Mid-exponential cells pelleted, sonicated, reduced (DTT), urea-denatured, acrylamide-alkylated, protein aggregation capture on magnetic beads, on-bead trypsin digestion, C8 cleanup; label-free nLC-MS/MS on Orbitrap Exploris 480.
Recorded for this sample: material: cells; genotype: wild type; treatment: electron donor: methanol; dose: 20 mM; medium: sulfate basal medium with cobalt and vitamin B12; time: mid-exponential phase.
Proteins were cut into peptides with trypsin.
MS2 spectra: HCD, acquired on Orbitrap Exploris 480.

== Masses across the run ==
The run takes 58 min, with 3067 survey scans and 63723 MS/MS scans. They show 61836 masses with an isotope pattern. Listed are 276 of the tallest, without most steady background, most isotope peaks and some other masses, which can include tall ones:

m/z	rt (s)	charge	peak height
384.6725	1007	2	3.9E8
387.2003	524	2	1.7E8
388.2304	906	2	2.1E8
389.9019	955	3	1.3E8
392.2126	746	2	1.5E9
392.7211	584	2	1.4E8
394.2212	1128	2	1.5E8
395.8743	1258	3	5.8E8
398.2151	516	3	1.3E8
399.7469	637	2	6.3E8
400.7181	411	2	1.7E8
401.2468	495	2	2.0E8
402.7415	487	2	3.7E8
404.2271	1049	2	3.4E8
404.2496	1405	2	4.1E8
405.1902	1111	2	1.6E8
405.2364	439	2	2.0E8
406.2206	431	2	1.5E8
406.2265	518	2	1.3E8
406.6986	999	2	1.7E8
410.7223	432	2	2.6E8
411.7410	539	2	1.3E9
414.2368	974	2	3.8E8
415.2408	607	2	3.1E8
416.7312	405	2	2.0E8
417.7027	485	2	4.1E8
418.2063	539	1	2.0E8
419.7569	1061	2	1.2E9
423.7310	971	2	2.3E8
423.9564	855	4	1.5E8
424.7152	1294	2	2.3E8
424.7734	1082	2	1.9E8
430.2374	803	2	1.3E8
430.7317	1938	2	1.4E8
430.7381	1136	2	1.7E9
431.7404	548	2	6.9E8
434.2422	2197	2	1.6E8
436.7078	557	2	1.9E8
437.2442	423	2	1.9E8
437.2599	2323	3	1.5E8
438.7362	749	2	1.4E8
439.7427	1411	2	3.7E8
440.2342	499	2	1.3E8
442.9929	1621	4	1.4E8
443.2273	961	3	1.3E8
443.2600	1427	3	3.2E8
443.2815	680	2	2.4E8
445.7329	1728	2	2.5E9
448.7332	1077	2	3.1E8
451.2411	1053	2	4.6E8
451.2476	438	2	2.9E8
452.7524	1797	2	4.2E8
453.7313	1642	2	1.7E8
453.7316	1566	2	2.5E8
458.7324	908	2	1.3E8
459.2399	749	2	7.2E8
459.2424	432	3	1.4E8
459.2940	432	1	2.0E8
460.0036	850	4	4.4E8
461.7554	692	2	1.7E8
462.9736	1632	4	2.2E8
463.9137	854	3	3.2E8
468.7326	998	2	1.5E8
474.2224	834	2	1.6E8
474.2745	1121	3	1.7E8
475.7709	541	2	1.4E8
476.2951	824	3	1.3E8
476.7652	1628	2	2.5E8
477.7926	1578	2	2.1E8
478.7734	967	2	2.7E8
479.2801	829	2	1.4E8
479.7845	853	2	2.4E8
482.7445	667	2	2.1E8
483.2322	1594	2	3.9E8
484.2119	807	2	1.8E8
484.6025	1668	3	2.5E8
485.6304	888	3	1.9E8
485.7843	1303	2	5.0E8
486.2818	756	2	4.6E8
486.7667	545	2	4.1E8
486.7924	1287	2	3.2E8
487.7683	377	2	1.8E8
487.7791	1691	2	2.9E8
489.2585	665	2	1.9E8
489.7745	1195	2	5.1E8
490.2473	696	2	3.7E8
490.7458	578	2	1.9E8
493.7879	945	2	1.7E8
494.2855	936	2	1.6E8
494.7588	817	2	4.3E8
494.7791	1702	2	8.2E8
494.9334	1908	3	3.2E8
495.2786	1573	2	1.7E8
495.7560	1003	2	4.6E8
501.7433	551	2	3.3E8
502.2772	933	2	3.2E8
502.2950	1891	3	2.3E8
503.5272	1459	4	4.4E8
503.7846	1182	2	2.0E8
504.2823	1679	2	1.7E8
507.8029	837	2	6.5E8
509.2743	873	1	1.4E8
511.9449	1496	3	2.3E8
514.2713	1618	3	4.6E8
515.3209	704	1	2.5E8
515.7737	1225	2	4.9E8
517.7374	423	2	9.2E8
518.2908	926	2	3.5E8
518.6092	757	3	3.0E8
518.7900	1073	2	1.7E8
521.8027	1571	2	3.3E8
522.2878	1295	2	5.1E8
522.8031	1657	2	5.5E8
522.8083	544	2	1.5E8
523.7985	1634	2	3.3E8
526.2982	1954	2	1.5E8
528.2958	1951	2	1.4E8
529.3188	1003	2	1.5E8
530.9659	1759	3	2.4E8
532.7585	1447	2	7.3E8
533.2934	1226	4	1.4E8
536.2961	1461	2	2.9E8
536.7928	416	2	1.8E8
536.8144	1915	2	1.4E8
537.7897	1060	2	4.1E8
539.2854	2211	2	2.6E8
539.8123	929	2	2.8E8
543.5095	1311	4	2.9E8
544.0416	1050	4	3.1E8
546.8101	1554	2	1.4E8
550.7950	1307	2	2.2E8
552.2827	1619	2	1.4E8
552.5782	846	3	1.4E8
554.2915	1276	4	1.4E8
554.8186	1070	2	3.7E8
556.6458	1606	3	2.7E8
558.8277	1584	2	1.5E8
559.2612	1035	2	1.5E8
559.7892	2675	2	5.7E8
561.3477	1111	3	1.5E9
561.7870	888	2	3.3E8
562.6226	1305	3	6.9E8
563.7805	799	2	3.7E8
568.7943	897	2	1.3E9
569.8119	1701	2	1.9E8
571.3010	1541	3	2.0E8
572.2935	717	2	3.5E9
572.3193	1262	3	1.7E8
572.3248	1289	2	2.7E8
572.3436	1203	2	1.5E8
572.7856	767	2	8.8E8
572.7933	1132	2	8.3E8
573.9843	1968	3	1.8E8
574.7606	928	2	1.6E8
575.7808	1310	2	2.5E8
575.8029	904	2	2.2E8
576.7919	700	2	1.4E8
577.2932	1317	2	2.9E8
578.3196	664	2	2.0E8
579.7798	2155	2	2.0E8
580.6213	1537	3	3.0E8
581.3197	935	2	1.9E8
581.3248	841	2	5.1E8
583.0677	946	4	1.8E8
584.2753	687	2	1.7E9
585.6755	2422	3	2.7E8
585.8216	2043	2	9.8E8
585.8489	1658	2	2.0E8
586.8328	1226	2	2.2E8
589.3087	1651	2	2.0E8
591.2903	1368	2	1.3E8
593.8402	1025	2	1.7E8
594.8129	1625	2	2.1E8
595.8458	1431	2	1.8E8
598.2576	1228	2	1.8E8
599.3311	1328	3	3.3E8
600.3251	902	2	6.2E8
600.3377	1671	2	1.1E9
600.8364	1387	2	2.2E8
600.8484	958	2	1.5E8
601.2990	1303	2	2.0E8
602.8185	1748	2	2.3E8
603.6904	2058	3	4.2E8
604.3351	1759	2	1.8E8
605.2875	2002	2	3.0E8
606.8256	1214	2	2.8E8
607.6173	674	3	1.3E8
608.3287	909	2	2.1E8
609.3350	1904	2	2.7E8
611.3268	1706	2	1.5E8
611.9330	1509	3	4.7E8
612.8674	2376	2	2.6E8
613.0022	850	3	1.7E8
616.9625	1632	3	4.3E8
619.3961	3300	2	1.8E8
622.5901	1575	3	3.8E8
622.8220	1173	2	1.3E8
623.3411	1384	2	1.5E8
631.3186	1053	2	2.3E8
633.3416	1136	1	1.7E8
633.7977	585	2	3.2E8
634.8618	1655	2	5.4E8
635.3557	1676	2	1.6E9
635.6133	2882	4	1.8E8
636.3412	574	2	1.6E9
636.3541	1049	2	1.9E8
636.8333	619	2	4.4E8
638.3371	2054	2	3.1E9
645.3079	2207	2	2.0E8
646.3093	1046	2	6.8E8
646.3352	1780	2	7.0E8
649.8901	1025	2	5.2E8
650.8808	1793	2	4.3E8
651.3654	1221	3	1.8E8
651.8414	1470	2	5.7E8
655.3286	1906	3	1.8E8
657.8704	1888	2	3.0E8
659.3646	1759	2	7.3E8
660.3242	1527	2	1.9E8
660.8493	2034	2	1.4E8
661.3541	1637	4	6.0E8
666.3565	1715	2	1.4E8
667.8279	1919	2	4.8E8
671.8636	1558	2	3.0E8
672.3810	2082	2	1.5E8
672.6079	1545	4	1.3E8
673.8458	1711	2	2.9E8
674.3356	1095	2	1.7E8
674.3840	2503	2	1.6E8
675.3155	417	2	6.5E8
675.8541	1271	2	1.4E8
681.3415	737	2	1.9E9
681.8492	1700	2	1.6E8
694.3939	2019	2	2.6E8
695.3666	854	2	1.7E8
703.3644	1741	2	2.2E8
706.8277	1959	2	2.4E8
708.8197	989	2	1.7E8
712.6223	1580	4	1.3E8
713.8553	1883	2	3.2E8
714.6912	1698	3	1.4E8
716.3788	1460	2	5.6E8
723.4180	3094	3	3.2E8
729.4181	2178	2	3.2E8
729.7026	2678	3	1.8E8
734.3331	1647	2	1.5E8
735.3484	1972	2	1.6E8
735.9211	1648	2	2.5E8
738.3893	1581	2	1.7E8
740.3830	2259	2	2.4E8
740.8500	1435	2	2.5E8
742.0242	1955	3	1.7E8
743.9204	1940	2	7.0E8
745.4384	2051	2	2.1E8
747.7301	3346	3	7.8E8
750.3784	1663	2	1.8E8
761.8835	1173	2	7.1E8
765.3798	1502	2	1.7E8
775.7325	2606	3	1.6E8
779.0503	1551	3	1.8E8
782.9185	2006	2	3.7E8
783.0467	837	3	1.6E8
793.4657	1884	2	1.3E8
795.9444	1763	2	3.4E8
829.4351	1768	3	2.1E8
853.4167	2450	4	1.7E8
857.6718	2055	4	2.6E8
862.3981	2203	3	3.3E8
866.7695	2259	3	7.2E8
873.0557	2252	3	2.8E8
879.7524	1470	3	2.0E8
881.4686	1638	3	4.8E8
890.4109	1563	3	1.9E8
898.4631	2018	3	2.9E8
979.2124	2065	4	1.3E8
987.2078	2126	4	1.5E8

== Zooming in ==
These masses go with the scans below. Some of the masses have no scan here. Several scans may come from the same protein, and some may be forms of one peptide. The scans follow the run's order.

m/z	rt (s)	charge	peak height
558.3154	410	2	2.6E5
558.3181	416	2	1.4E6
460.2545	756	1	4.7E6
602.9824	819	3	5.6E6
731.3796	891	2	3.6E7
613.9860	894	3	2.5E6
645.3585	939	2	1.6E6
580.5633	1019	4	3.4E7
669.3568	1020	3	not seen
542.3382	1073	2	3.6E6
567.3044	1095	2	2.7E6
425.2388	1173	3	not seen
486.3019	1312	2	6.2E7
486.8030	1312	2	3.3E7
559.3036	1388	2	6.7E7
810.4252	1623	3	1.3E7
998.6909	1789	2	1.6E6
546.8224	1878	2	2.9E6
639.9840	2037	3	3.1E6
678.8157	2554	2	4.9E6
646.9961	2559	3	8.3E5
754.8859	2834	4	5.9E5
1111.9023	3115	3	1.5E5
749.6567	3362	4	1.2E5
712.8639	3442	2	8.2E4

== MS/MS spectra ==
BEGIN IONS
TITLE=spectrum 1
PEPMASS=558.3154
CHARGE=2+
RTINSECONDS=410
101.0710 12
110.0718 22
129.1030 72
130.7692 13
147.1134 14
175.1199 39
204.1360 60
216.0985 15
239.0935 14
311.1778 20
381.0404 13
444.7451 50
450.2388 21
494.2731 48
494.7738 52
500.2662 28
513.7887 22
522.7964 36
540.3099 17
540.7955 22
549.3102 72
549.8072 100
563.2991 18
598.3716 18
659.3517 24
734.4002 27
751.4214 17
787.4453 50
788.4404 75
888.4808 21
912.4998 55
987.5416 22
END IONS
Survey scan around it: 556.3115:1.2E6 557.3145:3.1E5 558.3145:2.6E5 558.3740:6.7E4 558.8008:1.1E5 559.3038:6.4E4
ID: AGSIKRPSDGK, 0.99
Protein: Heterodisulfide reductase subunit A (C3Y92_17695, A0A4P6HU23, Solidesulfovibrio carbinolicus)
Fragment matches: 101.0710: a_2; 129.1030: y_1-H2O; 147.1134: y_1; 204.1360: y_2; 216.0985: b_3; 513.7887: y_10-H2O(2+); 522.7964: y_10(2+); 549.3102: prec-H2O(2+); 549.8072: prec-NH3(2+); 659.3517: y_6; 787.4453: y_7; 912.4998: b_9

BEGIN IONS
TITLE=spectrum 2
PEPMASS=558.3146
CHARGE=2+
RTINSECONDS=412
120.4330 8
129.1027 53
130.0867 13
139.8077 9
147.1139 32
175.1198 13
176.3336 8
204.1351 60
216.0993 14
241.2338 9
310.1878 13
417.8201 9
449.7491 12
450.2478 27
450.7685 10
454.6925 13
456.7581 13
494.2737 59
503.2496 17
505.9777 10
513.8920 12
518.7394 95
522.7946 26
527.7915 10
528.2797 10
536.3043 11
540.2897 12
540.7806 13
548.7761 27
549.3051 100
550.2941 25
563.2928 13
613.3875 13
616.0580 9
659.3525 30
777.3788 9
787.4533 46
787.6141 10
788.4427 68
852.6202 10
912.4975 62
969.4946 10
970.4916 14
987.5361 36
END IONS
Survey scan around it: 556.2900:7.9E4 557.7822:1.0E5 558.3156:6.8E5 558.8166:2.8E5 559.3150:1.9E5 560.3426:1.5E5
Same precursor as scan 1 and at about the same time. Recurring here: scan 1's b_3, b_9, y_1, y_2, y_6, y_7 and y_10(2+).
ID: AGSIKRPSDGK, 0.99
Protein: Heterodisulfide reductase subunit A (C3Y92_17695, A0A4P6HU23, Solidesulfovibrio carbinolicus)
Fragment matches: 129.1027: y_1-H2O; 130.0867: y_1-NH3; 147.1139: y_1; 204.1351: y_2; 216.0993: b_3; 450.7685: y_8(2+); 456.7581: b_9(2+); 503.2496: y_5; 522.7946: y_10(2+); 549.3051: prec-H2O(2+); 613.3875: b_6; 659.3525: y_6; 787.4533: y_7; 912.4975: b_9

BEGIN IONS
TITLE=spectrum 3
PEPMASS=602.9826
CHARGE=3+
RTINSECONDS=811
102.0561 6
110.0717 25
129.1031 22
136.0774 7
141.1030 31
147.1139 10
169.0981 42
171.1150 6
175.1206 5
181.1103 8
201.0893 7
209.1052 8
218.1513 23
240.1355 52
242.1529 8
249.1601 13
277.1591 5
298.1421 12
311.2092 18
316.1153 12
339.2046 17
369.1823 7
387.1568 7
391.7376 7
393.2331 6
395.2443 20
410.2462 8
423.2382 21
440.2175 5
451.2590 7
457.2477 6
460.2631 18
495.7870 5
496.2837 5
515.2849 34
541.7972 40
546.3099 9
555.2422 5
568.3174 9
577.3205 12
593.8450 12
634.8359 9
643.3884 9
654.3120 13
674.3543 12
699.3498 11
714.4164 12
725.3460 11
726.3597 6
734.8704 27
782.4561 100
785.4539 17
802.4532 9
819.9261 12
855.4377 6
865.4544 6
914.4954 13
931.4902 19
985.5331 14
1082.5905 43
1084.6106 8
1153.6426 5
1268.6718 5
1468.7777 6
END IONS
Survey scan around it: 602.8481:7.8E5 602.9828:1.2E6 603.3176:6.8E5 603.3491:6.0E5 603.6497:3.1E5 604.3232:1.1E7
ID: PAAVAEDAPAEAAKPAEAK, 0.99
Protein: Heterodisulfide reductase subunit A (C3Y92_17695, A0A4P6HU23, Solidesulfovibrio carbinolicus)
Fragment matches: 102.0561: Imm-E; 129.1031: y_1-H2O; 141.1030: a_2; 147.1139: y_1; 169.0981: b_2; 171.1150: int AV; 201.0893: int AE; 218.1513: y_2; 240.1355: b_3; 242.1529: int AAV; 298.1421: int PAE; 311.2092: a_4; 316.1153: int AED; 339.2046: b_4; 393.2331: y_8(2+); 410.2462: b_5; 440.2175: int PAEAA; 515.2849: y_5; 541.7972: y_11(2+); 568.3174: y_12-H2O(2+); 577.3205: y_12(2+); 634.8359: y_13(2+); 643.3884: y_6; 654.3120: b_7; 699.3498: y_14(2+); 714.4164: y_7; 725.3460: b_8; 726.3597: y_15-NH3(2+); 734.8704: y_15(2+); 785.4539: y_8; 819.9261: y_17(2+); 855.4377: y_18(2+); 914.4954: y_9; 985.5331: y_10; 1082.5905: y_11; 1153.6426: y_12; 1268.6718: y_13

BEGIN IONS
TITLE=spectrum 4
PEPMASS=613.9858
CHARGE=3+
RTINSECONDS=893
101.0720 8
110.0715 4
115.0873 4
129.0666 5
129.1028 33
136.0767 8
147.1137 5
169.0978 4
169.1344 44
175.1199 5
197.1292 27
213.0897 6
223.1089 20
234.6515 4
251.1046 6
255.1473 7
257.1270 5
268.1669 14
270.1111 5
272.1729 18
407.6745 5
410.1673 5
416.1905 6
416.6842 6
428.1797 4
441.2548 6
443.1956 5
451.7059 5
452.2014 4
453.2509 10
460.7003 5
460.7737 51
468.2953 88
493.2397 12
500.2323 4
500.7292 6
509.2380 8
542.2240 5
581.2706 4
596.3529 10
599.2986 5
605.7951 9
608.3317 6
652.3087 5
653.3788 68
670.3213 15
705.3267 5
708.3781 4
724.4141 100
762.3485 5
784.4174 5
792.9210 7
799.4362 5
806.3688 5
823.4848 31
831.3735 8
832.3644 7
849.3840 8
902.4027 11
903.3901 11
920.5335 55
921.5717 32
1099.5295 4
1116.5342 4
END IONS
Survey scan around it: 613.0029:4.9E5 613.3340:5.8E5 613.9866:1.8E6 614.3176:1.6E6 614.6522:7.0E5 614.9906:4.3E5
ID: SYKNPDGSAPVAGQPVPR, 0.99
Protein: Heterodisulfide reductase subunit A (C3Y92_17695, A0A4P6HU23, Solidesulfovibrio carbinolicus)
Fragment matches: 101.0720: Imm-Q; 129.0666: int AG; 136.0767: Imm-Y; 169.0978: int AP; 169.1344: int PV-CO; 175.1199: y_1; 197.1292: int PV; 213.0897: int PD; 223.1089: a_2; 234.6515: y_4(2+); 251.1046: b_2; 255.1473: y_2-NH3; 257.1270: int AGQ; 268.1669: int APV; 270.1111: int PDG; 272.1729: y_2; 416.1905: b_8-H2O(2+); 416.6842: b_8-NH3(2+); 428.1797: int PDGSA; 451.7059: b_9-H2O(2+); 452.2014: b_9-NH3(2+); 453.2509: int PVAGQ; 460.7737: y_9(2+); 468.2953: y_4; 493.2397: b_4; 500.2323: b_10-H2O(2+); 500.7292: b_10-NH3(2+); 509.2380: b_10(2+); 596.3529: y_5; 653.3788: y_6; 705.3267: b_6; 724.4141: y_7; 762.3485: b_7; 823.4848: y_8; 831.3735: b_8-H2O; 832.3644: b_8-NH3; 849.3840: b_8; 902.4027: b_9-H2O; 903.3901: b_9-NH3; 920.5335: y_9; 1099.5295: b_11-NH3; 1116.5342: b_11

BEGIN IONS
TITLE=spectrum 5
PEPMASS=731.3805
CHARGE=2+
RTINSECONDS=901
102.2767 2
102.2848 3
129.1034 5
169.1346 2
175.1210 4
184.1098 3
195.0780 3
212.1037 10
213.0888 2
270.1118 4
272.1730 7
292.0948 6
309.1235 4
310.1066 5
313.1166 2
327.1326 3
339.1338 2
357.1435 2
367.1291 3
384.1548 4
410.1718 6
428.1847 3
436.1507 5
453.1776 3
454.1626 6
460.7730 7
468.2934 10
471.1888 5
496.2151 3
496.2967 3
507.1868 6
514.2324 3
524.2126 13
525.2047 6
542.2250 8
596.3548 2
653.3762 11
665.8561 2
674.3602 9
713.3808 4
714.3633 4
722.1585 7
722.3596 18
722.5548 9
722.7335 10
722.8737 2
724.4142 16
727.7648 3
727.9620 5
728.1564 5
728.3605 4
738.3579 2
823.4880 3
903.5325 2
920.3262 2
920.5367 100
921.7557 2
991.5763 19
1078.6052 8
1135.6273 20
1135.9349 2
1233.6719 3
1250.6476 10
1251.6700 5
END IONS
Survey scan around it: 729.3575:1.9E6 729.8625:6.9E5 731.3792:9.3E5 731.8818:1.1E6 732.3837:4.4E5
Relative to scan 4, the neutral mass is about 378.19 Da lighter. Recurring here: scan 4's y_2, y_4, y_5, y_6, y_7, y_8, y_9 and y_9(2+). Moved by the same mass: scan 4's b_6 to 327.1326 (b_3 here), b_7 to 384.1548 (b_4 here), b_8 to 471.1888 (b_5 here).
ID: NPDGSAPVAGQPVPR, 0.99
Protein: Heterodisulfide reductase subunit A (C3Y92_17695, A0A4P6HU23, Solidesulfovibrio carbinolicus)
Fragment matches: 175.1210: y_1; 184.1098: a_2; 195.0780: b_2-NH3; 212.1037: b_2; 213.0888: int PD; 270.1118: int PDG; 272.1730: y_2; 309.1235: b_3-H2O; 310.1066: b_3-NH3; 327.1326: b_3; 357.1435: int PDGS; 367.1291: b_4-NH3; 384.1548: b_4; 453.1776: b_5-H2O; 454.1626: b_5-NH3; 460.7730: y_9(2+); 468.2934: y_4; 471.1888: b_5; 496.2967: y_10(2+); 514.2324: a_6; 524.2126: b_6-H2O; 525.2047: b_6-NH3; 542.2250: b_6; 596.3548: y_5; 653.3762: y_6; 674.3602: y_14(2+); 722.8737: prec-NH3(2+); 724.4142: y_7; 823.4880: y_8; 920.5367: y_9; 991.5763: y_10; 1078.6052: y_11; 1135.6273: y_12; 1250.6476: y_13

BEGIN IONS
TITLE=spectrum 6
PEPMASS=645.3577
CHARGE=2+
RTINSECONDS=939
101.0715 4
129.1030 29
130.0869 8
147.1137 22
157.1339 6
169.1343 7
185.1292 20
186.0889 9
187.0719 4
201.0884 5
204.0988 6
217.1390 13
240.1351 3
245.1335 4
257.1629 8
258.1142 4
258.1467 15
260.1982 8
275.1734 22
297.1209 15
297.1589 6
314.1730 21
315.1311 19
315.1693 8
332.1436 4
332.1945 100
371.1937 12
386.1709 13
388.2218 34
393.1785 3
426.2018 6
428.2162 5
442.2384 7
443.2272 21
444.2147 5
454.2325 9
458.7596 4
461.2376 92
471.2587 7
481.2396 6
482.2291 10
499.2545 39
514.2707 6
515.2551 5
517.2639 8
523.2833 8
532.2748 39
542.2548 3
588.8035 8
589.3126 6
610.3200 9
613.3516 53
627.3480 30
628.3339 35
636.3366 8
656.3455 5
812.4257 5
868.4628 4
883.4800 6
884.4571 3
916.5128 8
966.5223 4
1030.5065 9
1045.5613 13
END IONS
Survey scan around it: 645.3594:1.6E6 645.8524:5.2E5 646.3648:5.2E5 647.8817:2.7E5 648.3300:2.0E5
ID: RLSSPDGVAM(ox)IK, 0.90
Protein: Heterodisulfide reductase subunit A (C3Y92_17695, A0A4P6HU23, Solidesulfovibrio carbinolicus)
Fragment matches: 129.1030: y_1-H2O; 130.0869: y_1-NH3; 147.1137: y_1; 260.1982: y_2; 442.2384: b_9(2+); 613.3516: prec-CH4SO(2+); 656.3455: b_6; 812.4257: b_8; 883.4800: b_9; 1030.5065: b_10

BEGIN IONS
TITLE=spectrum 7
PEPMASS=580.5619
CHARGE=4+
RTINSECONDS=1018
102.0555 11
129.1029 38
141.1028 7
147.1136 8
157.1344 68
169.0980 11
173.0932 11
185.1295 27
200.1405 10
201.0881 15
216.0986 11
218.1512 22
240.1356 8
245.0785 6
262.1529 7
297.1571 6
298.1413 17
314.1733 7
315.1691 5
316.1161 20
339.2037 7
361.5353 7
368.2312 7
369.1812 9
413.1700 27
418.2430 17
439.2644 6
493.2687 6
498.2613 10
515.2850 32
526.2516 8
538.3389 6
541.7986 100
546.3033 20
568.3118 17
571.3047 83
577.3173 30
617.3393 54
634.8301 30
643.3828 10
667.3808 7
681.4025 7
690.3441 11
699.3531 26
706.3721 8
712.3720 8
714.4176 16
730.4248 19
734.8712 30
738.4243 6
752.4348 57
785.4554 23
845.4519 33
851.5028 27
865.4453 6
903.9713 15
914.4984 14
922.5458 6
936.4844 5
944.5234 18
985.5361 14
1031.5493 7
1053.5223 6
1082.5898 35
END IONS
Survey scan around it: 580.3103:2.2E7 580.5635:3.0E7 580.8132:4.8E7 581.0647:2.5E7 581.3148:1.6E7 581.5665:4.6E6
Relative to scan 3, the neutral mass is about 512.29 Da heavier. The peaks in common include scan 3's y_9, y_10, y_11, y_11(2+), y_12(2+), y_13(2+), y_14(2+) and y_15(2+). Moved by the same mass: scan 3's b_2 to 681.4025 (b_7 here), b_3 to 752.4348 (b_8 here), b_4 to 851.5028 (b_9 here), b_5 to 922.5458 (b_10 here).
ID: ALEAKPAAVAEDAPAEAAKPAEAK, 0.99
Protein: Heterodisulfide reductase subunit A (C3Y92_17695, A0A4P6HU23, Solidesulfovibrio carbinolicus)
Fragment matches: 102.0555: Imm-E; 129.1029: y_1-H2O; 141.1028: int PA-CO; 147.1136: y_1; 157.1344: a_2; 169.0980: int PA; 173.0932: int EA-CO; 185.1295: b_2; 200.1405: y_2-H2O; 201.0881: int EA; 218.1512: y_2; 240.1356: int PAA; 245.0785: int ED; 298.1413: int PAE; 314.1733: b_3; 316.1161: int AED; 339.2037: int PAAV; 361.5353: y_11(3+); 368.2312: int AKPA; 369.1812: int APAE; 413.1700: int EDAP; 493.2687: y_10(2+); 498.2613: y_5-NH3; 515.2850: y_5; 541.7986: y_11(2+); 568.3118: y_12-H2O(2+); 577.3173: y_12(2+); 634.8301: y_13(2+); 643.3828: y_6; 681.4025: b_7; 690.3441: y_14-H2O(2+); 699.3531: y_14(2+); 712.3720: y_22(3+); 714.4176: y_7; 734.8712: y_15(2+); 752.4348: b_8; 785.4554: y_8; 851.5028: b_9; 903.9713: y_19(2+); 914.4984: y_9; 922.5458: b_10; 985.5361: y_10; 1082.5898: y_11

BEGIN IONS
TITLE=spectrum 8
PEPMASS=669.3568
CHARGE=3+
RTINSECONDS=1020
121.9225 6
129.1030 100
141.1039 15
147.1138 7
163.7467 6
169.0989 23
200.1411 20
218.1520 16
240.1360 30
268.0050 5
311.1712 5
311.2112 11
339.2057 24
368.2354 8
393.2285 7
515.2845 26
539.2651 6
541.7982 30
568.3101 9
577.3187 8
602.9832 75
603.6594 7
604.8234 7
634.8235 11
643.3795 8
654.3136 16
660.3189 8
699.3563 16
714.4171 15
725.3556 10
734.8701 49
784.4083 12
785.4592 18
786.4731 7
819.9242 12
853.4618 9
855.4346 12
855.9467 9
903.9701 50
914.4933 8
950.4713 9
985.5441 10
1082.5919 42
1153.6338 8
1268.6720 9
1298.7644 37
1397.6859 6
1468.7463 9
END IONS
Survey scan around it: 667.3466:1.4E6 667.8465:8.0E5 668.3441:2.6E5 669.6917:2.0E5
Compared with scan 3, this peptide measures about 199.12 Da heavier. Recurring here: that scan's y_12, y_12(2+), y_13, y_13(2+), y_14(2+), y_15(2+), y_17(2+) and y_18(2+).
ID: AKPAAVAEDAPAEAAKPAEAK, 0.99
Protein: Heterodisulfide reductase subunit A (C3Y92_17695, A0A4P6HU23, Solidesulfovibrio carbinolicus)
Fragment matches: 129.1030: y_1-H2O; 141.1039: int PA-CO; 147.1138: y_1; 169.0989: int PA; 200.1411: b_2; 218.1520: y_2; 240.1360: int PAA; 339.2057: int PAAV; 368.2354: b_4; 393.2285: y_8(2+); 515.2845: y_5; 541.7982: y_11(2+); 568.3101: y_12-H2O(2+); 577.3187: y_12(2+); 602.9832: y_19(3+); 634.8235: y_13(2+); 643.3795: y_6; 699.3563: y_14(2+); 714.4171: y_7; 734.8701: y_15(2+); 784.4083: y_16(2+); 785.4592: y_8; 819.9242: y_17(2+); 853.4618: b_9; 855.4346: y_18(2+); 903.9701: y_19(2+); 914.4933: y_9; 985.5441: y_10; 1082.5919: y_11; 1153.6338: y_12; 1268.6720: y_13; 1397.6859: y_14; 1468.7463: y_15

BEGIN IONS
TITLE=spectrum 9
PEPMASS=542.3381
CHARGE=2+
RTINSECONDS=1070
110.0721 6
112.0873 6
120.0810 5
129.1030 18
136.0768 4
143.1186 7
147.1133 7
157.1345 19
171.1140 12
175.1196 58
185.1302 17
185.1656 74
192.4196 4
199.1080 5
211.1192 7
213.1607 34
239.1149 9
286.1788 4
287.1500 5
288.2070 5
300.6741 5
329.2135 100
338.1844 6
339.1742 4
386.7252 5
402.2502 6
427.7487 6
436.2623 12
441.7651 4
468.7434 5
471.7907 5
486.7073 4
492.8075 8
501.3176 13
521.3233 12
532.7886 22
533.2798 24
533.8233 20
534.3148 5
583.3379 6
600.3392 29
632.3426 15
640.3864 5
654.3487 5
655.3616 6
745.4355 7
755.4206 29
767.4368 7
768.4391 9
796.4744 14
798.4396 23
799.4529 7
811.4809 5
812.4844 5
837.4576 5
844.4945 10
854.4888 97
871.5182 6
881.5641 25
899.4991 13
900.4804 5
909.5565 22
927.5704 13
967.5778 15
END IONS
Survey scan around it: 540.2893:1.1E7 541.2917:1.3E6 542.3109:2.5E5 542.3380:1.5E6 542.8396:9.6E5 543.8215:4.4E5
ID: VIVDRVNLR, 0.99
Protein: Heterodisulfide reductase subunit A (C3Y92_17695, A0A4P6HU23, Solidesulfovibrio carbinolicus)
Fragment matches: 112.0873: Imm-R-NH3; 175.1196: y_1; 185.1656: a_2; 213.1607: b_2; 288.2070: y_2; 329.2135: y_5(2+); 386.7252: y_6(2+); 402.2502: y_3; 427.7487: y_7-NH3(2+); 436.2623: y_7(2+); 492.8075: y_8(2+); 501.3176: y_4; 533.8233: prec-NH3(2+); 640.3864: y_5-NH3; 755.4206: y_6-NH3; 796.4744: b_7; 854.4888: y_7-NH3; 871.5182: y_7; 881.5641: a_8; 909.5565: b_8; 967.5778: y_8-NH3

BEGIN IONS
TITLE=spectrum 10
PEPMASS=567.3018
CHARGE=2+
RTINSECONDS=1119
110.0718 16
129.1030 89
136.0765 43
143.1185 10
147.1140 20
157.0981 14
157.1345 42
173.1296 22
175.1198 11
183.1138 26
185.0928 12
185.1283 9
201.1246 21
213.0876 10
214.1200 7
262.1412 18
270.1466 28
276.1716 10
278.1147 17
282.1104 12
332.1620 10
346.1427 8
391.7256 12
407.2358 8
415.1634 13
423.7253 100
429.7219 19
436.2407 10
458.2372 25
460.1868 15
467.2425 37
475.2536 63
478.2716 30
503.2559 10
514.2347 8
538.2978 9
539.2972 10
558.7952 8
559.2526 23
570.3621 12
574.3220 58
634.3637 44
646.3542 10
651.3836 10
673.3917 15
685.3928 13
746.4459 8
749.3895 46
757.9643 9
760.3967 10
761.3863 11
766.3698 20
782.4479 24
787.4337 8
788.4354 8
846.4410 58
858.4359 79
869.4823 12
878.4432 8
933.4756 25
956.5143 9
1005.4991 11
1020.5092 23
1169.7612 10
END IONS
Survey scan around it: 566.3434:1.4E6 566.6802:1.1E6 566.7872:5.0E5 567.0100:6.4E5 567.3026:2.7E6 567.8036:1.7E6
ID: LSSPDGVAM(ox)IK, 0.99
Protein: Heterodisulfide reductase subunit A (C3Y92_17695, A0A4P6HU23, Solidesulfovibrio carbinolicus)
Fragment matches: 129.1030: y_1-H2O; 147.1140: y_1; 173.1296: a_2; 183.1138: b_2-H2O; 201.1246: b_2; 270.1466: b_3-H2O; 391.7256: y_8-CH4SO(2+); 407.2358: y_3; 423.7253: y_8(2+); 458.2372: y_9-H2O(2+); 467.2425: y_9(2+); 478.2716: y_4; 570.3621: y_6-CH4SO; 634.3637: y_6; 685.3928: y_7-CH4SO; 749.3895: y_7; 782.4479: y_8-CH4SO; 846.4410: y_8; 869.4823: y_9-CH4SO; 933.4756: y_9; 956.5143: y_10-CH4SO; 1020.5092: y_10
Further peaks fit a co-eluting peptide: KFPDELQTR/2 at m/z 567.30, with 175.1198: y_1; 276.1716: b_2; 646.3542: y_5; 761.3863: y_6; 858.4359: b_7; 1005.4991: y_8

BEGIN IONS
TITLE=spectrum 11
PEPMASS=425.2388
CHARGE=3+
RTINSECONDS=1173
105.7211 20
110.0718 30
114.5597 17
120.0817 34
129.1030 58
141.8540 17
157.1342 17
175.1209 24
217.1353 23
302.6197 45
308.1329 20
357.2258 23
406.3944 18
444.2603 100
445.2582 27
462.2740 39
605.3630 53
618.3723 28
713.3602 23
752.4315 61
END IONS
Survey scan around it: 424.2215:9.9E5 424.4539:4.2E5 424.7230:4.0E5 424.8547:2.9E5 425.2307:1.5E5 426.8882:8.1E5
ID: RLSSPDGVAMIK, 0.90
Protein: Heterodisulfide reductase subunit A (C3Y92_17695, A0A4P6HU23, Solidesulfovibrio carbinolicus)
Fragment matches: 129.1030: y_1-H2O; 357.2258: b_3; 444.2603: b_4; 462.2740: y_4; 618.3723: y_6; 713.3602: b_7

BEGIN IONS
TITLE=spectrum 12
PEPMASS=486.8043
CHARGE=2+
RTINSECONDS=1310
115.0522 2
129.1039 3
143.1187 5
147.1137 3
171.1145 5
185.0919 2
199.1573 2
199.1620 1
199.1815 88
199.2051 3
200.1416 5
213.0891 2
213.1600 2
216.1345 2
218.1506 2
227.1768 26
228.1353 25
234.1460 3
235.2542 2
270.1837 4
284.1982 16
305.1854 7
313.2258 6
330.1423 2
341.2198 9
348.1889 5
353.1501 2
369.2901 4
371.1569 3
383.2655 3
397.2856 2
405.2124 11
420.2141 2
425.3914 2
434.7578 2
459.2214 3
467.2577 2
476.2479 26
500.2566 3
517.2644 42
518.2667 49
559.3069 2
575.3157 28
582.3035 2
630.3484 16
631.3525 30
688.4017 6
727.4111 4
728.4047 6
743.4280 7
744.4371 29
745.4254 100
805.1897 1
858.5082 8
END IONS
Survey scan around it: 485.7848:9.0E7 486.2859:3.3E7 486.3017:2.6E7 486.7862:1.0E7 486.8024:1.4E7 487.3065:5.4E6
ID: LIGLVAGNSK at M+1, 0.99
Protein: Heterodisulfide reductase subunit A (C3Y92_17695, A0A4P6HU23, Solidesulfovibrio carbinolicus)
Fragment matches: 129.1039: y_1-H2O; 143.1187: int IG-CO; 147.1137: y_1; 171.1145: int IG; 199.1815: a_2; 213.1600: int LV; 216.1345: y_2-H2O; 227.1768: b_2; 228.1353: int VAG; 234.1460: y_2; 270.1837: int GLV; 284.1982: b_3; 330.1423: int AGNS; 341.2198: int GLVA; 348.1889: y_3; 369.2901: a_4; 383.2655: int IGLV; 397.2856: b_4; 405.2124: y_4; 459.2214: y_5-NH3; 476.2479: y_5; 575.3157: y_6; 688.4017: y_7; 727.4111: y_8-H2O; 728.4047: y_8-NH3; 745.4254: y_8; 858.5082: y_9

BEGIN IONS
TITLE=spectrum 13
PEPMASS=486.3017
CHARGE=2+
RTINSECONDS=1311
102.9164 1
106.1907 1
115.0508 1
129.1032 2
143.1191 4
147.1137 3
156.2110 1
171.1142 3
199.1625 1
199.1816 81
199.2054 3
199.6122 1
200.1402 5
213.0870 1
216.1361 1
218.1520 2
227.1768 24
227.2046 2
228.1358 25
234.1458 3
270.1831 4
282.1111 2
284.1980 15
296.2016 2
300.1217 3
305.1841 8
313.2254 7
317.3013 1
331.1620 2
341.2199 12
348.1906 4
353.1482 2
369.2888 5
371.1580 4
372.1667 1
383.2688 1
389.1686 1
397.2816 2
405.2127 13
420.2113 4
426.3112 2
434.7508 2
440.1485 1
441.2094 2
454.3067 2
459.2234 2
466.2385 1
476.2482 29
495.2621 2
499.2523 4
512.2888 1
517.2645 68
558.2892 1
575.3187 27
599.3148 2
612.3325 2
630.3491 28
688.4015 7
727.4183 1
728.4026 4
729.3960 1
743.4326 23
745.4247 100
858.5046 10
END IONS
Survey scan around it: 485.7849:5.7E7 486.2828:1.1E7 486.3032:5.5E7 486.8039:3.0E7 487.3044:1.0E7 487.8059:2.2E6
ID: LIGLVAGNSK, 0.99
Protein: Heterodisulfide reductase subunit A (C3Y92_17695, A0A4P6HU23, Solidesulfovibrio carbinolicus)
Fragment matches: 129.1032: y_1-H2O; 143.1191: int IG-CO; 147.1137: y_1; 171.1142: int IG; 199.1816: a_2; 216.1361: y_2-H2O; 227.1768: b_2; 234.1458: y_2; 270.1831: int GLV; 284.1980: b_3; 331.1620: y_3-NH3; 348.1906: y_3; 369.2888: a_4; 383.2688: int IGLV; 397.2816: b_4; 405.2127: y_4; 459.2234: y_5-NH3; 476.2482: y_5; 558.2892: y_6-NH3; 575.3187: y_6; 688.4015: y_7; 727.4183: y_8-H2O; 728.4026: y_8-NH3; 745.4247: y_8; 858.5046: y_9
Further peaks fit a co-eluting peptide: GGIIIPDSAK/2 at m/z 485.78, with 115.0508: b_2; 218.1520: y_2; 228.1358: b_3; 305.1841: y_3; 341.2199: b_4; 420.2113: y_4; 454.3067: b_5; 517.2645: y_5; 630.3491: y_6; 743.4326: y_7

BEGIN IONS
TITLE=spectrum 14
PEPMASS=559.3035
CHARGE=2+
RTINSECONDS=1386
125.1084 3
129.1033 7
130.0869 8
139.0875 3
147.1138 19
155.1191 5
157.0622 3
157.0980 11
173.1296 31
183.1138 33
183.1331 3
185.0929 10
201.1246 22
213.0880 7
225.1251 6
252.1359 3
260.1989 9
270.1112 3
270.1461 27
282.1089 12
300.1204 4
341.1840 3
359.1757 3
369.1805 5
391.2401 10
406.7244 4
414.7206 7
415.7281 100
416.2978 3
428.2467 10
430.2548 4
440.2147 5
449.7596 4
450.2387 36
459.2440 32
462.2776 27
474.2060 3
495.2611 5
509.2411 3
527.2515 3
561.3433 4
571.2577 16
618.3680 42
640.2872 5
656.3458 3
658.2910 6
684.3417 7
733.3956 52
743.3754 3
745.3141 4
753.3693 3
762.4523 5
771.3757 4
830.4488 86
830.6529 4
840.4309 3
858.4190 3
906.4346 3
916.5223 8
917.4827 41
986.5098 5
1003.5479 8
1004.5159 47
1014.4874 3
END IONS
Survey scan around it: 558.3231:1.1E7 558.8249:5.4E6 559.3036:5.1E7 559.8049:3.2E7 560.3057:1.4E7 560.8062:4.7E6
Relative to scan 10, the neutral mass is about 16.00 Da lighter. The peaks in common include that scan's b_2 and y_1. Moved by the same mass: that scan's y_3 to 391.2401, y_4 to 462.2776, y_6 to 618.3680, y_7 to 733.3956, y_8 to 830.4488.
ID: LSSPDGVAMIK, 0.99
Protein: Heterodisulfide reductase subunit A (C3Y92_17695, A0A4P6HU23, Solidesulfovibrio carbinolicus)
Fragment matches: 129.1033: y_1-H2O; 130.0869: y_1-NH3; 147.1138: y_1; 157.0980: int GV; 173.1296: a_2; 183.1138: b_2-H2O; 185.0929: int SP; 201.1246: b_2; 213.0880: int PD; 260.1989: y_2; 270.1112: int PDG; 270.1461: b_3-H2O; 282.1089: int SPD-H2O; 300.1204: int SPD; 359.1757: int GVAM; 369.1805: int PDGV; 391.2401: y_3; 406.7244: y_8-H2O(2+); 415.7281: y_8(2+); 440.2147: int PDGVA; 450.2387: y_9-H2O(2+); 459.2440: y_9(2+); 462.2776: y_4; 561.3433: y_5; 571.2577: int PDGVAM; 618.3680: y_6; 733.3956: y_7; 830.4488: y_8; 917.4827: y_9; 986.5098: y_10-H2O; 1004.5159: y_10

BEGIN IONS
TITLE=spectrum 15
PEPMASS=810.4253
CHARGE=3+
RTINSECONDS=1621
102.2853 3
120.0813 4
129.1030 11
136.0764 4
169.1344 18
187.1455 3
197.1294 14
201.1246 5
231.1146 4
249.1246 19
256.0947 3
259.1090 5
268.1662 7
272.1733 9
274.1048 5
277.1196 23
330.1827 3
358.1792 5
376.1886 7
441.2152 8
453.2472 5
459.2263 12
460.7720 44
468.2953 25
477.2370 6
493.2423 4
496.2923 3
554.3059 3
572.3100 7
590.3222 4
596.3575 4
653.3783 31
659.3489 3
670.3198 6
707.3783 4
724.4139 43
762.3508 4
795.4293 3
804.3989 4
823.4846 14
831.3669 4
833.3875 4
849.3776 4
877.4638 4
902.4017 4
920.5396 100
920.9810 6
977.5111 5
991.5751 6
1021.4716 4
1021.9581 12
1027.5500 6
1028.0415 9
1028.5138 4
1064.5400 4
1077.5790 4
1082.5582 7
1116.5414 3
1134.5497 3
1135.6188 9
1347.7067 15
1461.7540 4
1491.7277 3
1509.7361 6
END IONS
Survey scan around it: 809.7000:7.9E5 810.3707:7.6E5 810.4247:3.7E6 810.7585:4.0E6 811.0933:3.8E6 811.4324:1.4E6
Relative to scan 4, this peptide measures about 589.32 Da heavier. The peaks in common include that scan's y_2, y_4, y_5, y_6, y_7, y_8, y_9 and y_9(2+). Moved by the same mass: that scan's b_4 to 1082.5582 (b_9 here).
ID: EFVTLSYKNPDGSAPVAGQPVPR, 0.99
Protein: Heterodisulfide reductase subunit A (C3Y92_17695, A0A4P6HU23, Solidesulfovibrio carbinolicus)
Fragment matches: 120.0813: Imm-F; 136.0764: Imm-Y; 169.1344: int PV-CO; 197.1294: int PV; 201.1246: int VT; 249.1246: a_2; 259.1090: b_2-H2O; 268.1662: int APV; 272.1733: y_2; 277.1196: b_2; 358.1792: b_3-H2O; 376.1886: b_3; 453.2472: int PVAGQ; 459.2263: b_4-H2O; 460.7720: y_9(2+); 468.2953: y_4; 477.2370: b_4; 493.2423: int SYKN; 496.2923: y_10(2+); 572.3100: b_5-H2O; 590.3222: b_5; 596.3575: y_5; 653.3783: y_6; 659.3489: b_6-H2O; 724.4139: y_7; 795.4293: y_16(2+); 823.4846: y_8; 920.5396: y_9; 991.5751: y_10; 1027.5500: y_20(2+); 1064.5400: b_9-H2O; 1082.5582: b_9; 1135.6188: y_12; 1347.7067: y_14; 1461.7540: y_15; 1491.7277: b_14-H2O; 1509.7361: b_14

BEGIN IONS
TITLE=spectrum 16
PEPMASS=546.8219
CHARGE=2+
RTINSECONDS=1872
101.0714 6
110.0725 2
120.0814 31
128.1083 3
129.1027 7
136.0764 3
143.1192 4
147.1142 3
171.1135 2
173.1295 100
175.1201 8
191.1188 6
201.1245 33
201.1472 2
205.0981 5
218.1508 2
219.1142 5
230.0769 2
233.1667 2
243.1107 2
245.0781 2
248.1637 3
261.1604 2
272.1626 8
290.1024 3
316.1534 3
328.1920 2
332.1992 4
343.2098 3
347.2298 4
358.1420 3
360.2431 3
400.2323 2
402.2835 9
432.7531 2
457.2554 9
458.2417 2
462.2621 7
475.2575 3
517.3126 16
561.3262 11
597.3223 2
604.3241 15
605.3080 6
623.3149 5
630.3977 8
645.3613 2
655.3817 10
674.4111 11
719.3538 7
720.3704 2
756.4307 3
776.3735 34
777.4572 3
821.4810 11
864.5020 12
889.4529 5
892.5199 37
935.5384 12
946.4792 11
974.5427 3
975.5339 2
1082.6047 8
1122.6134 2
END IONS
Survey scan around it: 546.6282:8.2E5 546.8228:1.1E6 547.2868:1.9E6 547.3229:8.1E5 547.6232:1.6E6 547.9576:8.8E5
ID: TVAFIVDVTK, 0.99
Protein: Heterodisulfide reductase subunit A (C3Y92_17695, A0A4P6HU23, Solidesulfovibrio carbinolicus)
Fragment matches: 120.0814: Imm-F; 129.1027: y_1-H2O; 143.1192: int VA-CO; 147.1142: y_1; 171.1135: int VA; 173.1295: a_2; 191.1188: int AF-CO; 201.1245: b_2; 219.1142: int AF; 233.1667: int FI-CO; 248.1637: y_2; 261.1604: int FI; 272.1626: b_3; 316.1534: int DVT; 332.1992: int AFI; 347.2298: y_3; 462.2621: y_4; 475.2575: int FIVD; 561.3262: y_5; 674.4111: y_6; 821.4810: y_7; 892.5199: y_8
Further peaks fit a co-eluting peptide: FGIGDFGPGAR/2 at m/z 547.28, with 175.1201: y_1; 205.0981: b_2; 400.2323: y_4; 457.2554: y_5; 604.3241: y_6; 719.3538: y_7; 776.3735: y_8; 889.4529: y_9; 946.4792: y_10

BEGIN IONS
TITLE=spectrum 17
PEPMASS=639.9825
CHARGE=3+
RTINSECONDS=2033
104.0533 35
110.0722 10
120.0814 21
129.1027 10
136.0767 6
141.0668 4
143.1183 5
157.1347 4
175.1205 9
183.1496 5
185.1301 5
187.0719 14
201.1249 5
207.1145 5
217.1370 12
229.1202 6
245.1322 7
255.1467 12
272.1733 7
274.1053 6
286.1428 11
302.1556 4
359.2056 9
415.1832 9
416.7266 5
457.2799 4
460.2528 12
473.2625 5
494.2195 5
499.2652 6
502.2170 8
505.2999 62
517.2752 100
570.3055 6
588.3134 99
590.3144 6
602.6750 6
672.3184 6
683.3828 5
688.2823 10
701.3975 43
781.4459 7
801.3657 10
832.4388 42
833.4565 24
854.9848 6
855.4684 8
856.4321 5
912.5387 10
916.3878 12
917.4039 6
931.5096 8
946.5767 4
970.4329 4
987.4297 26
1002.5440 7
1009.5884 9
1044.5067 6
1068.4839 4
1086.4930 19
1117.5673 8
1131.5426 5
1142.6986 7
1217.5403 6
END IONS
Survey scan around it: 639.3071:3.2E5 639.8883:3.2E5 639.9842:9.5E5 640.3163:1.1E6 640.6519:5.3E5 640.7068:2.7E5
ID: ADVESGEIDAVMLAGTSPR, 0.99
Protein: Heterodisulfide reductase subunit A (C3Y92_17695, A0A4P6HU23, Solidesulfovibrio carbinolicus)
Fragment matches: 104.0533: Imm-M; 157.1347: int LA-CO; 175.1205: y_1; 185.1301: int LA; 187.0719: b_2; 201.1249: int VE-CO; 217.1370: int ML-CO; 229.1202: int VE; 245.1322: int ML; 255.1467: y_2-NH3; 272.1733: y_2; 274.1053: int ESG; 286.1428: b_3; 302.1556: int AVM; 359.2056: y_3; 415.1832: b_4; 416.7266: y_8(2+); 460.2528: y_4; 499.2652: y_5-H2O; 502.2170: b_5; 517.2752: y_5; 570.3055: y_6-H2O; 588.3134: y_6; 683.3828: y_7-H2O; 688.2823: b_7; 701.3975: y_7; 801.3657: b_8; 832.4388: y_8; 916.3878: b_9; 931.5096: y_9; 987.4297: b_10; 1002.5440: y_10; 1068.4839: b_11-H2O; 1086.4930: b_11; 1117.5673: y_11; 1217.5403: b_12

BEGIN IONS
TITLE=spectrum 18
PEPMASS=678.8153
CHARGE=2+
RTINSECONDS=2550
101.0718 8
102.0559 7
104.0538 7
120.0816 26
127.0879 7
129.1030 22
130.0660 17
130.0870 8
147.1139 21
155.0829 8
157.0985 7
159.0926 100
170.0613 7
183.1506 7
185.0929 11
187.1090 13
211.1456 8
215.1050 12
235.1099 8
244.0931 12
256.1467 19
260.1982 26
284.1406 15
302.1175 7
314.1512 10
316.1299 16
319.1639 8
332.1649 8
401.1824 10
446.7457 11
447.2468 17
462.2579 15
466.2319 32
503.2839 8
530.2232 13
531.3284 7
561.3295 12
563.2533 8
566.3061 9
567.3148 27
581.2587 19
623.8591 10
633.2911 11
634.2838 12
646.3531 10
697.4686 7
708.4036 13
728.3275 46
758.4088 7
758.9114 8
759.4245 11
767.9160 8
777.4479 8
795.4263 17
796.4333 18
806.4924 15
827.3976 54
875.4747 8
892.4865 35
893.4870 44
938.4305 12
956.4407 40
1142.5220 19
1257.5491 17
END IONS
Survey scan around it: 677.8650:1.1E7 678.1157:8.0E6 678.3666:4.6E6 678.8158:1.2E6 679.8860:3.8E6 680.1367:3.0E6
ID: VDWEVFDFGDK, 0.99
Protein: Heterodisulfide reductase subunit A (C3Y92_17695, A0A4P6HU23, Solidesulfovibrio carbinolicus)
Fragment matches: 102.0559: Imm-E; 120.0816: Imm-F; 129.1030: y_1-H2O; 130.0870: y_1-NH3; 147.1139: y_1; 159.0926: Imm-W; 187.1090: a_2; 215.1050: b_2; 302.1175: int DW; 316.1299: int WE; 319.1639: y_3; 401.1824: b_3; 466.2319: y_4; 530.2232: b_4; 563.2533: y_5-H2O; 581.2587: y_5; 728.3275: y_6; 827.3976: y_7; 938.4305: y_8-H2O; 956.4407: y_8; 1142.5220: y_9; 1257.5491: y_10
Further peaks fit a co-eluting peptide: AKHQTPLLDQLETGPWPSFVSDIK/4 at m/z 677.61, with 260.1982: y_2; 462.2579: y_4; 561.3295: y_5; 566.3061: b_5; 795.4263: y_7; 892.4865: y_8

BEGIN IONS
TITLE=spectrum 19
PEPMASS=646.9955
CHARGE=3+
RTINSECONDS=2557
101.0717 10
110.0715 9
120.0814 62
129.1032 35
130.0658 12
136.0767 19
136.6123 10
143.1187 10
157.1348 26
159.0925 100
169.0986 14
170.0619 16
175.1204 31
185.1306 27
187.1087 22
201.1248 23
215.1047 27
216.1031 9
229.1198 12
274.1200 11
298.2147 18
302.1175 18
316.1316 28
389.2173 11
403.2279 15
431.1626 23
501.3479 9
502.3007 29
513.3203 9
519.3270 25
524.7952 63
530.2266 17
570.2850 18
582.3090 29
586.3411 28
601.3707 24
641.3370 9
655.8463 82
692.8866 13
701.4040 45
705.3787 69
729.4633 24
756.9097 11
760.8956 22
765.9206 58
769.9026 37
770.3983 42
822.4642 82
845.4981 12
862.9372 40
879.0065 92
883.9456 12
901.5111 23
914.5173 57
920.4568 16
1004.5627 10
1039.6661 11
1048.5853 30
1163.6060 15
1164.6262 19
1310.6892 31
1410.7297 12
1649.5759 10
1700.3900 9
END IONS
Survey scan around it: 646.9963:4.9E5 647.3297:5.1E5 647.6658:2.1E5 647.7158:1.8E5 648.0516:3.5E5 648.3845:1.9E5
Compared with scan 18, the neutral mass is about 582.35 Da heavier. Recurring here: scan 18's b_2 and b_4. Moved by the same mass: scan 18's y_1 to 729.4633 (y_6 here), y_3 to 901.5111 (y_8 here), y_4 to 1048.5853 (y_9 here), y_5 to 1163.6060 (y_10 here), y_6 to 1310.6892 (y_11 here).
ID: VDWEVFDFGDKVIVDR, 0.99
Protein: Heterodisulfide reductase subunit A (C3Y92_17695, A0A4P6HU23, Solidesulfovibrio carbinolicus)
Fragment matches: 120.0814: Imm-F; 159.0925: Imm-W; 175.1204: y_1; 187.1087: a_2; 201.1248: int EV-CO; 215.1047: b_2; 229.1198: int EV; 274.1200: int DW-CO; 302.1175: int DW; 316.1316: int WE; 389.2173: y_3; 502.3007: y_4; 524.7952: y_9(2+); 530.2266: b_4; 582.3090: y_10(2+); 601.3707: y_5; 655.8463: y_11(2+); 705.3787: y_12(2+); 729.4633: y_6; 760.8956: y_13-H2O(2+); 769.9026: y_13(2+); 770.3983: y_13(2+) M+1; 862.9372: y_14(2+); 901.5111: y_8; 920.4568: y_15(2+); 1048.5853: y_9; 1163.6060: y_10; 1310.6892: y_11

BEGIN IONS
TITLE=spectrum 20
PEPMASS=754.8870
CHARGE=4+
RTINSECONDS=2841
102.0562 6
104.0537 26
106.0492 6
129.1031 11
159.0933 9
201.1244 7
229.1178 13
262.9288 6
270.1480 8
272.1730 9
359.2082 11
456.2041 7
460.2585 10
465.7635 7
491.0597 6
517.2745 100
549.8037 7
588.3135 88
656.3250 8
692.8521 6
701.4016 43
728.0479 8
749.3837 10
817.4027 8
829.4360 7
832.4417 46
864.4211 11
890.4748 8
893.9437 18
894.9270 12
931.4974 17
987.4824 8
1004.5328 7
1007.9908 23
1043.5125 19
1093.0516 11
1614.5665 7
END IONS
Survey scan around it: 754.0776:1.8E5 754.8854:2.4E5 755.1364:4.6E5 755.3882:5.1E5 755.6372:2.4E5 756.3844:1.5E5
Relative to scan 17, this peptide measures about 1098.59 Da heavier. Recurring here: scan 17's y_2, y_3, y_4, y_5, y_6, y_7, y_8 and y_9.
ID: LSSPDGVAMIKADVESGEIDAVMLAGTSPR, 0.90
Protein: Heterodisulfide reductase subunit A (C3Y92_17695, A0A4P6HU23, Solidesulfovibrio carbinolicus)
Fragment matches: 102.0562: Imm-E; 104.0537: Imm-M; 201.1244: b_2; 229.1178: int VE; 270.1480: b_3-H2O; 272.1730: y_2; 359.2082: y_3; 460.2585: y_4; 517.2745: y_5; 588.3135: y_6; 656.3250: b_7; 692.8521: b_14(2+); 701.4016: y_7; 832.4417: y_8; 893.9437: b_18(2+); 931.4974: y_9; 1007.9908: b_20(2+); 1043.5125: b_21(2+); 1093.0516: b_22(2+)

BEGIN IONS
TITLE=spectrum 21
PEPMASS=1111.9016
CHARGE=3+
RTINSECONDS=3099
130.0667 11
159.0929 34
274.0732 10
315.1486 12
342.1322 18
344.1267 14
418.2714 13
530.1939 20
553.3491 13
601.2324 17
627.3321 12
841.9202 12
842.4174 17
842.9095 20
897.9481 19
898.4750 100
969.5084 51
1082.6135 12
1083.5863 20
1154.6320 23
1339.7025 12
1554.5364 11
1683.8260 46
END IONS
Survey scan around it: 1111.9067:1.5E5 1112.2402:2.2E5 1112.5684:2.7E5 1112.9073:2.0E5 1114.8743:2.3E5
ID: EETLPIGSVVLAAGWQPMDGEALAPYGYGTLK, 0.60; something else, 0.40
Protein: Heterodisulfide reductase subunit A (C3Y92_17695, A0A4P6HU23, Solidesulfovibrio carbinolicus), if the peptide is right
Fragment matches: 159.0929: Imm-W; 315.1486: int WQ; 342.1322: b_3-H2O; 418.2714: y_4; 530.1939: int PMDGE; 601.2324: int PMDGEA; 841.9202: y_16(2+); 842.4174: y_16(2+) M+1; 898.4750: y_8; 969.5084: y_9; 1082.6135: y_10; 1339.7025: y_13

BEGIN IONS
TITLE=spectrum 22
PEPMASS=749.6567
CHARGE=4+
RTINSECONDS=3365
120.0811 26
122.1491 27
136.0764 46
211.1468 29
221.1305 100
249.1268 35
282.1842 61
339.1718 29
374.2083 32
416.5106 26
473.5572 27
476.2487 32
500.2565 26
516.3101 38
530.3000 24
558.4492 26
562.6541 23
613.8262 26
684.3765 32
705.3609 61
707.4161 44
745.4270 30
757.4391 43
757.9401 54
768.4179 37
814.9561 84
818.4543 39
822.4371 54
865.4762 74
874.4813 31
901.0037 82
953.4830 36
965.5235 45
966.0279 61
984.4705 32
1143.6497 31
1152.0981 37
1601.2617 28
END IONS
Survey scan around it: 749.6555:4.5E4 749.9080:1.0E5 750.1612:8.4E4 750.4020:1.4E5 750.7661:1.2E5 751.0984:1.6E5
ID: TFPLAYPYLEATDTGIDRLIGLVAGNSK, 0.90
Protein: Heterodisulfide reductase subunit A (C3Y92_17695, A0A4P6HU23, Solidesulfovibrio carbinolicus)
Fragment matches: 120.0811: Imm-F; 136.0764: Imm-Y; 211.1468: int PL; 221.1305: a_2; 249.1268: b_2; 282.1842: int PLA; 374.2083: int PYL; 476.2487: y_5; 530.3000: b_5; 705.3609: int PLAYPY; 745.4270: y_8; 757.4391: y_15(2+); 757.9401: y_15(2+) M+1; 768.4179: y_22(3+); 814.9561: y_16(2+); 865.4762: y_17(2+); 901.0037: y_18(2+); 953.4830: b_8; 965.5235: y_19(2+); 966.0279: y_19(2+) M+1

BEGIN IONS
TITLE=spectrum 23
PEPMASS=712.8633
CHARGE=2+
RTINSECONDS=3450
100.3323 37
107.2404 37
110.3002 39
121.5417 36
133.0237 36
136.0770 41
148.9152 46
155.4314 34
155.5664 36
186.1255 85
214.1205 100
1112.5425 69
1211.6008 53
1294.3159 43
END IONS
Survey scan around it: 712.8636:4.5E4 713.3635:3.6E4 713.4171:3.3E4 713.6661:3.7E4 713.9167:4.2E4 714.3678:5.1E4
ID: NVVTSAEFEAMVK, 0.60; something else, 0.40
Protein: Heterodisulfide reductase subunit A (C3Y92_17695, A0A4P6HU23, Solidesulfovibrio carbinolicus), if the peptide is right
Fragment matches: 186.1255: a_2; 214.1205: b_2; 1112.5425: y_10; 1211.6008: y_11

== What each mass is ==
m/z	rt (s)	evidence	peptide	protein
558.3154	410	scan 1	AGSIKRPSDGK	Heterodisulfide reductase subunit A (A0A4P6HU23)
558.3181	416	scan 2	AGSIKRPSDGK	Heterodisulfide reductase subunit A (A0A4P6HU23)
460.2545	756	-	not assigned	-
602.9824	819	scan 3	PAAVAEDAPAEAAKPAEAK	Heterodisulfide reductase subunit A (A0A4P6HU23)
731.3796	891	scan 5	NPDGSAPVAGQPVPR	Heterodisulfide reductase subunit A (A0A4P6HU23)
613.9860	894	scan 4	SYKNPDGSAPVAGQPVPR	Heterodisulfide reductase subunit A (A0A4P6HU23)
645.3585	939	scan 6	RLSSPDGVAM(ox)IK	Heterodisulfide reductase subunit A (A0A4P6HU23)
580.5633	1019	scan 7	ALEAKPAAVAEDAPAEAAKPAEAK	Heterodisulfide reductase subunit A (A0A4P6HU23)
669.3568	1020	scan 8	AKPAAVAEDAPAEAAKPAEAK	Heterodisulfide reductase subunit A (A0A4P6HU23)
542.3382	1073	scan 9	VIVDRVNLR	Heterodisulfide reductase subunit A (A0A4P6HU23)
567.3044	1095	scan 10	LSSPDGVAM(ox)IK	Heterodisulfide reductase subunit A (A0A4P6HU23)
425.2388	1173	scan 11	RLSSPDGVAMIK	Heterodisulfide reductase subunit A (A0A4P6HU23)
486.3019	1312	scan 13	LIGLVAGNSK	Heterodisulfide reductase subunit A (A0A4P6HU23)
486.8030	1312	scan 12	LIGLVAGNSK at M+1	Heterodisulfide reductase subunit A (A0A4P6HU23)
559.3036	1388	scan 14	LSSPDGVAMIK	Heterodisulfide reductase subunit A (A0A4P6HU23)
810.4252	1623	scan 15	EFVTLSYKNPDGSAPVAGQPVPR	Heterodisulfide reductase subunit A (A0A4P6HU23)
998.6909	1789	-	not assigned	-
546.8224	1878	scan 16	TVAFIVDVTK	Heterodisulfide reductase subunit A (A0A4P6HU23)
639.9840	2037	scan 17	ADVESGEIDAVMLAGTSPR	Heterodisulfide reductase subunit A (A0A4P6HU23)
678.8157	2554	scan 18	VDWEVFDFGDK	Heterodisulfide reductase subunit A (A0A4P6HU23)
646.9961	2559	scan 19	VDWEVFDFGDKVIVDR	Heterodisulfide reductase subunit A (A0A4P6HU23)
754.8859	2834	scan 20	LSSPDGVAMIKADVESGEIDAVMLAGTSPR	Heterodisulfide reductase subunit A (A0A4P6HU23)
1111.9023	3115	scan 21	EETLPIGSVVLAAGWQPMDGEALAPYGYGTLK (uncertain)	Heterodisulfide reductase subunit A (A0A4P6HU23), if the peptide is right
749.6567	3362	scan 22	TFPLAYPYLEATDTGIDRLIGLVAGNSK	Heterodisulfide reductase subunit A (A0A4P6HU23)
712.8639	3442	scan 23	NVVTSAEFEAMVK (uncertain)	Heterodisulfide reductase subunit A (A0A4P6HU23), if the peptide is right

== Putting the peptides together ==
- Scans 1, 2, 3, 4, 5, 6, 7, 8, 9, 10, 11, 12, 13, 14, 15, 16, 17, 18, 19, 20 and 22: 17 peptides of Heterodisulfide reductase subunit A (C3Y92_17695, A0A4P6HU23, Solidesulfovibrio carbinolicus). These scans cover residues 43-116, 192-219, 293-303 and 307-340 of its 763 residues. Scans 21 and 23 may belong here too.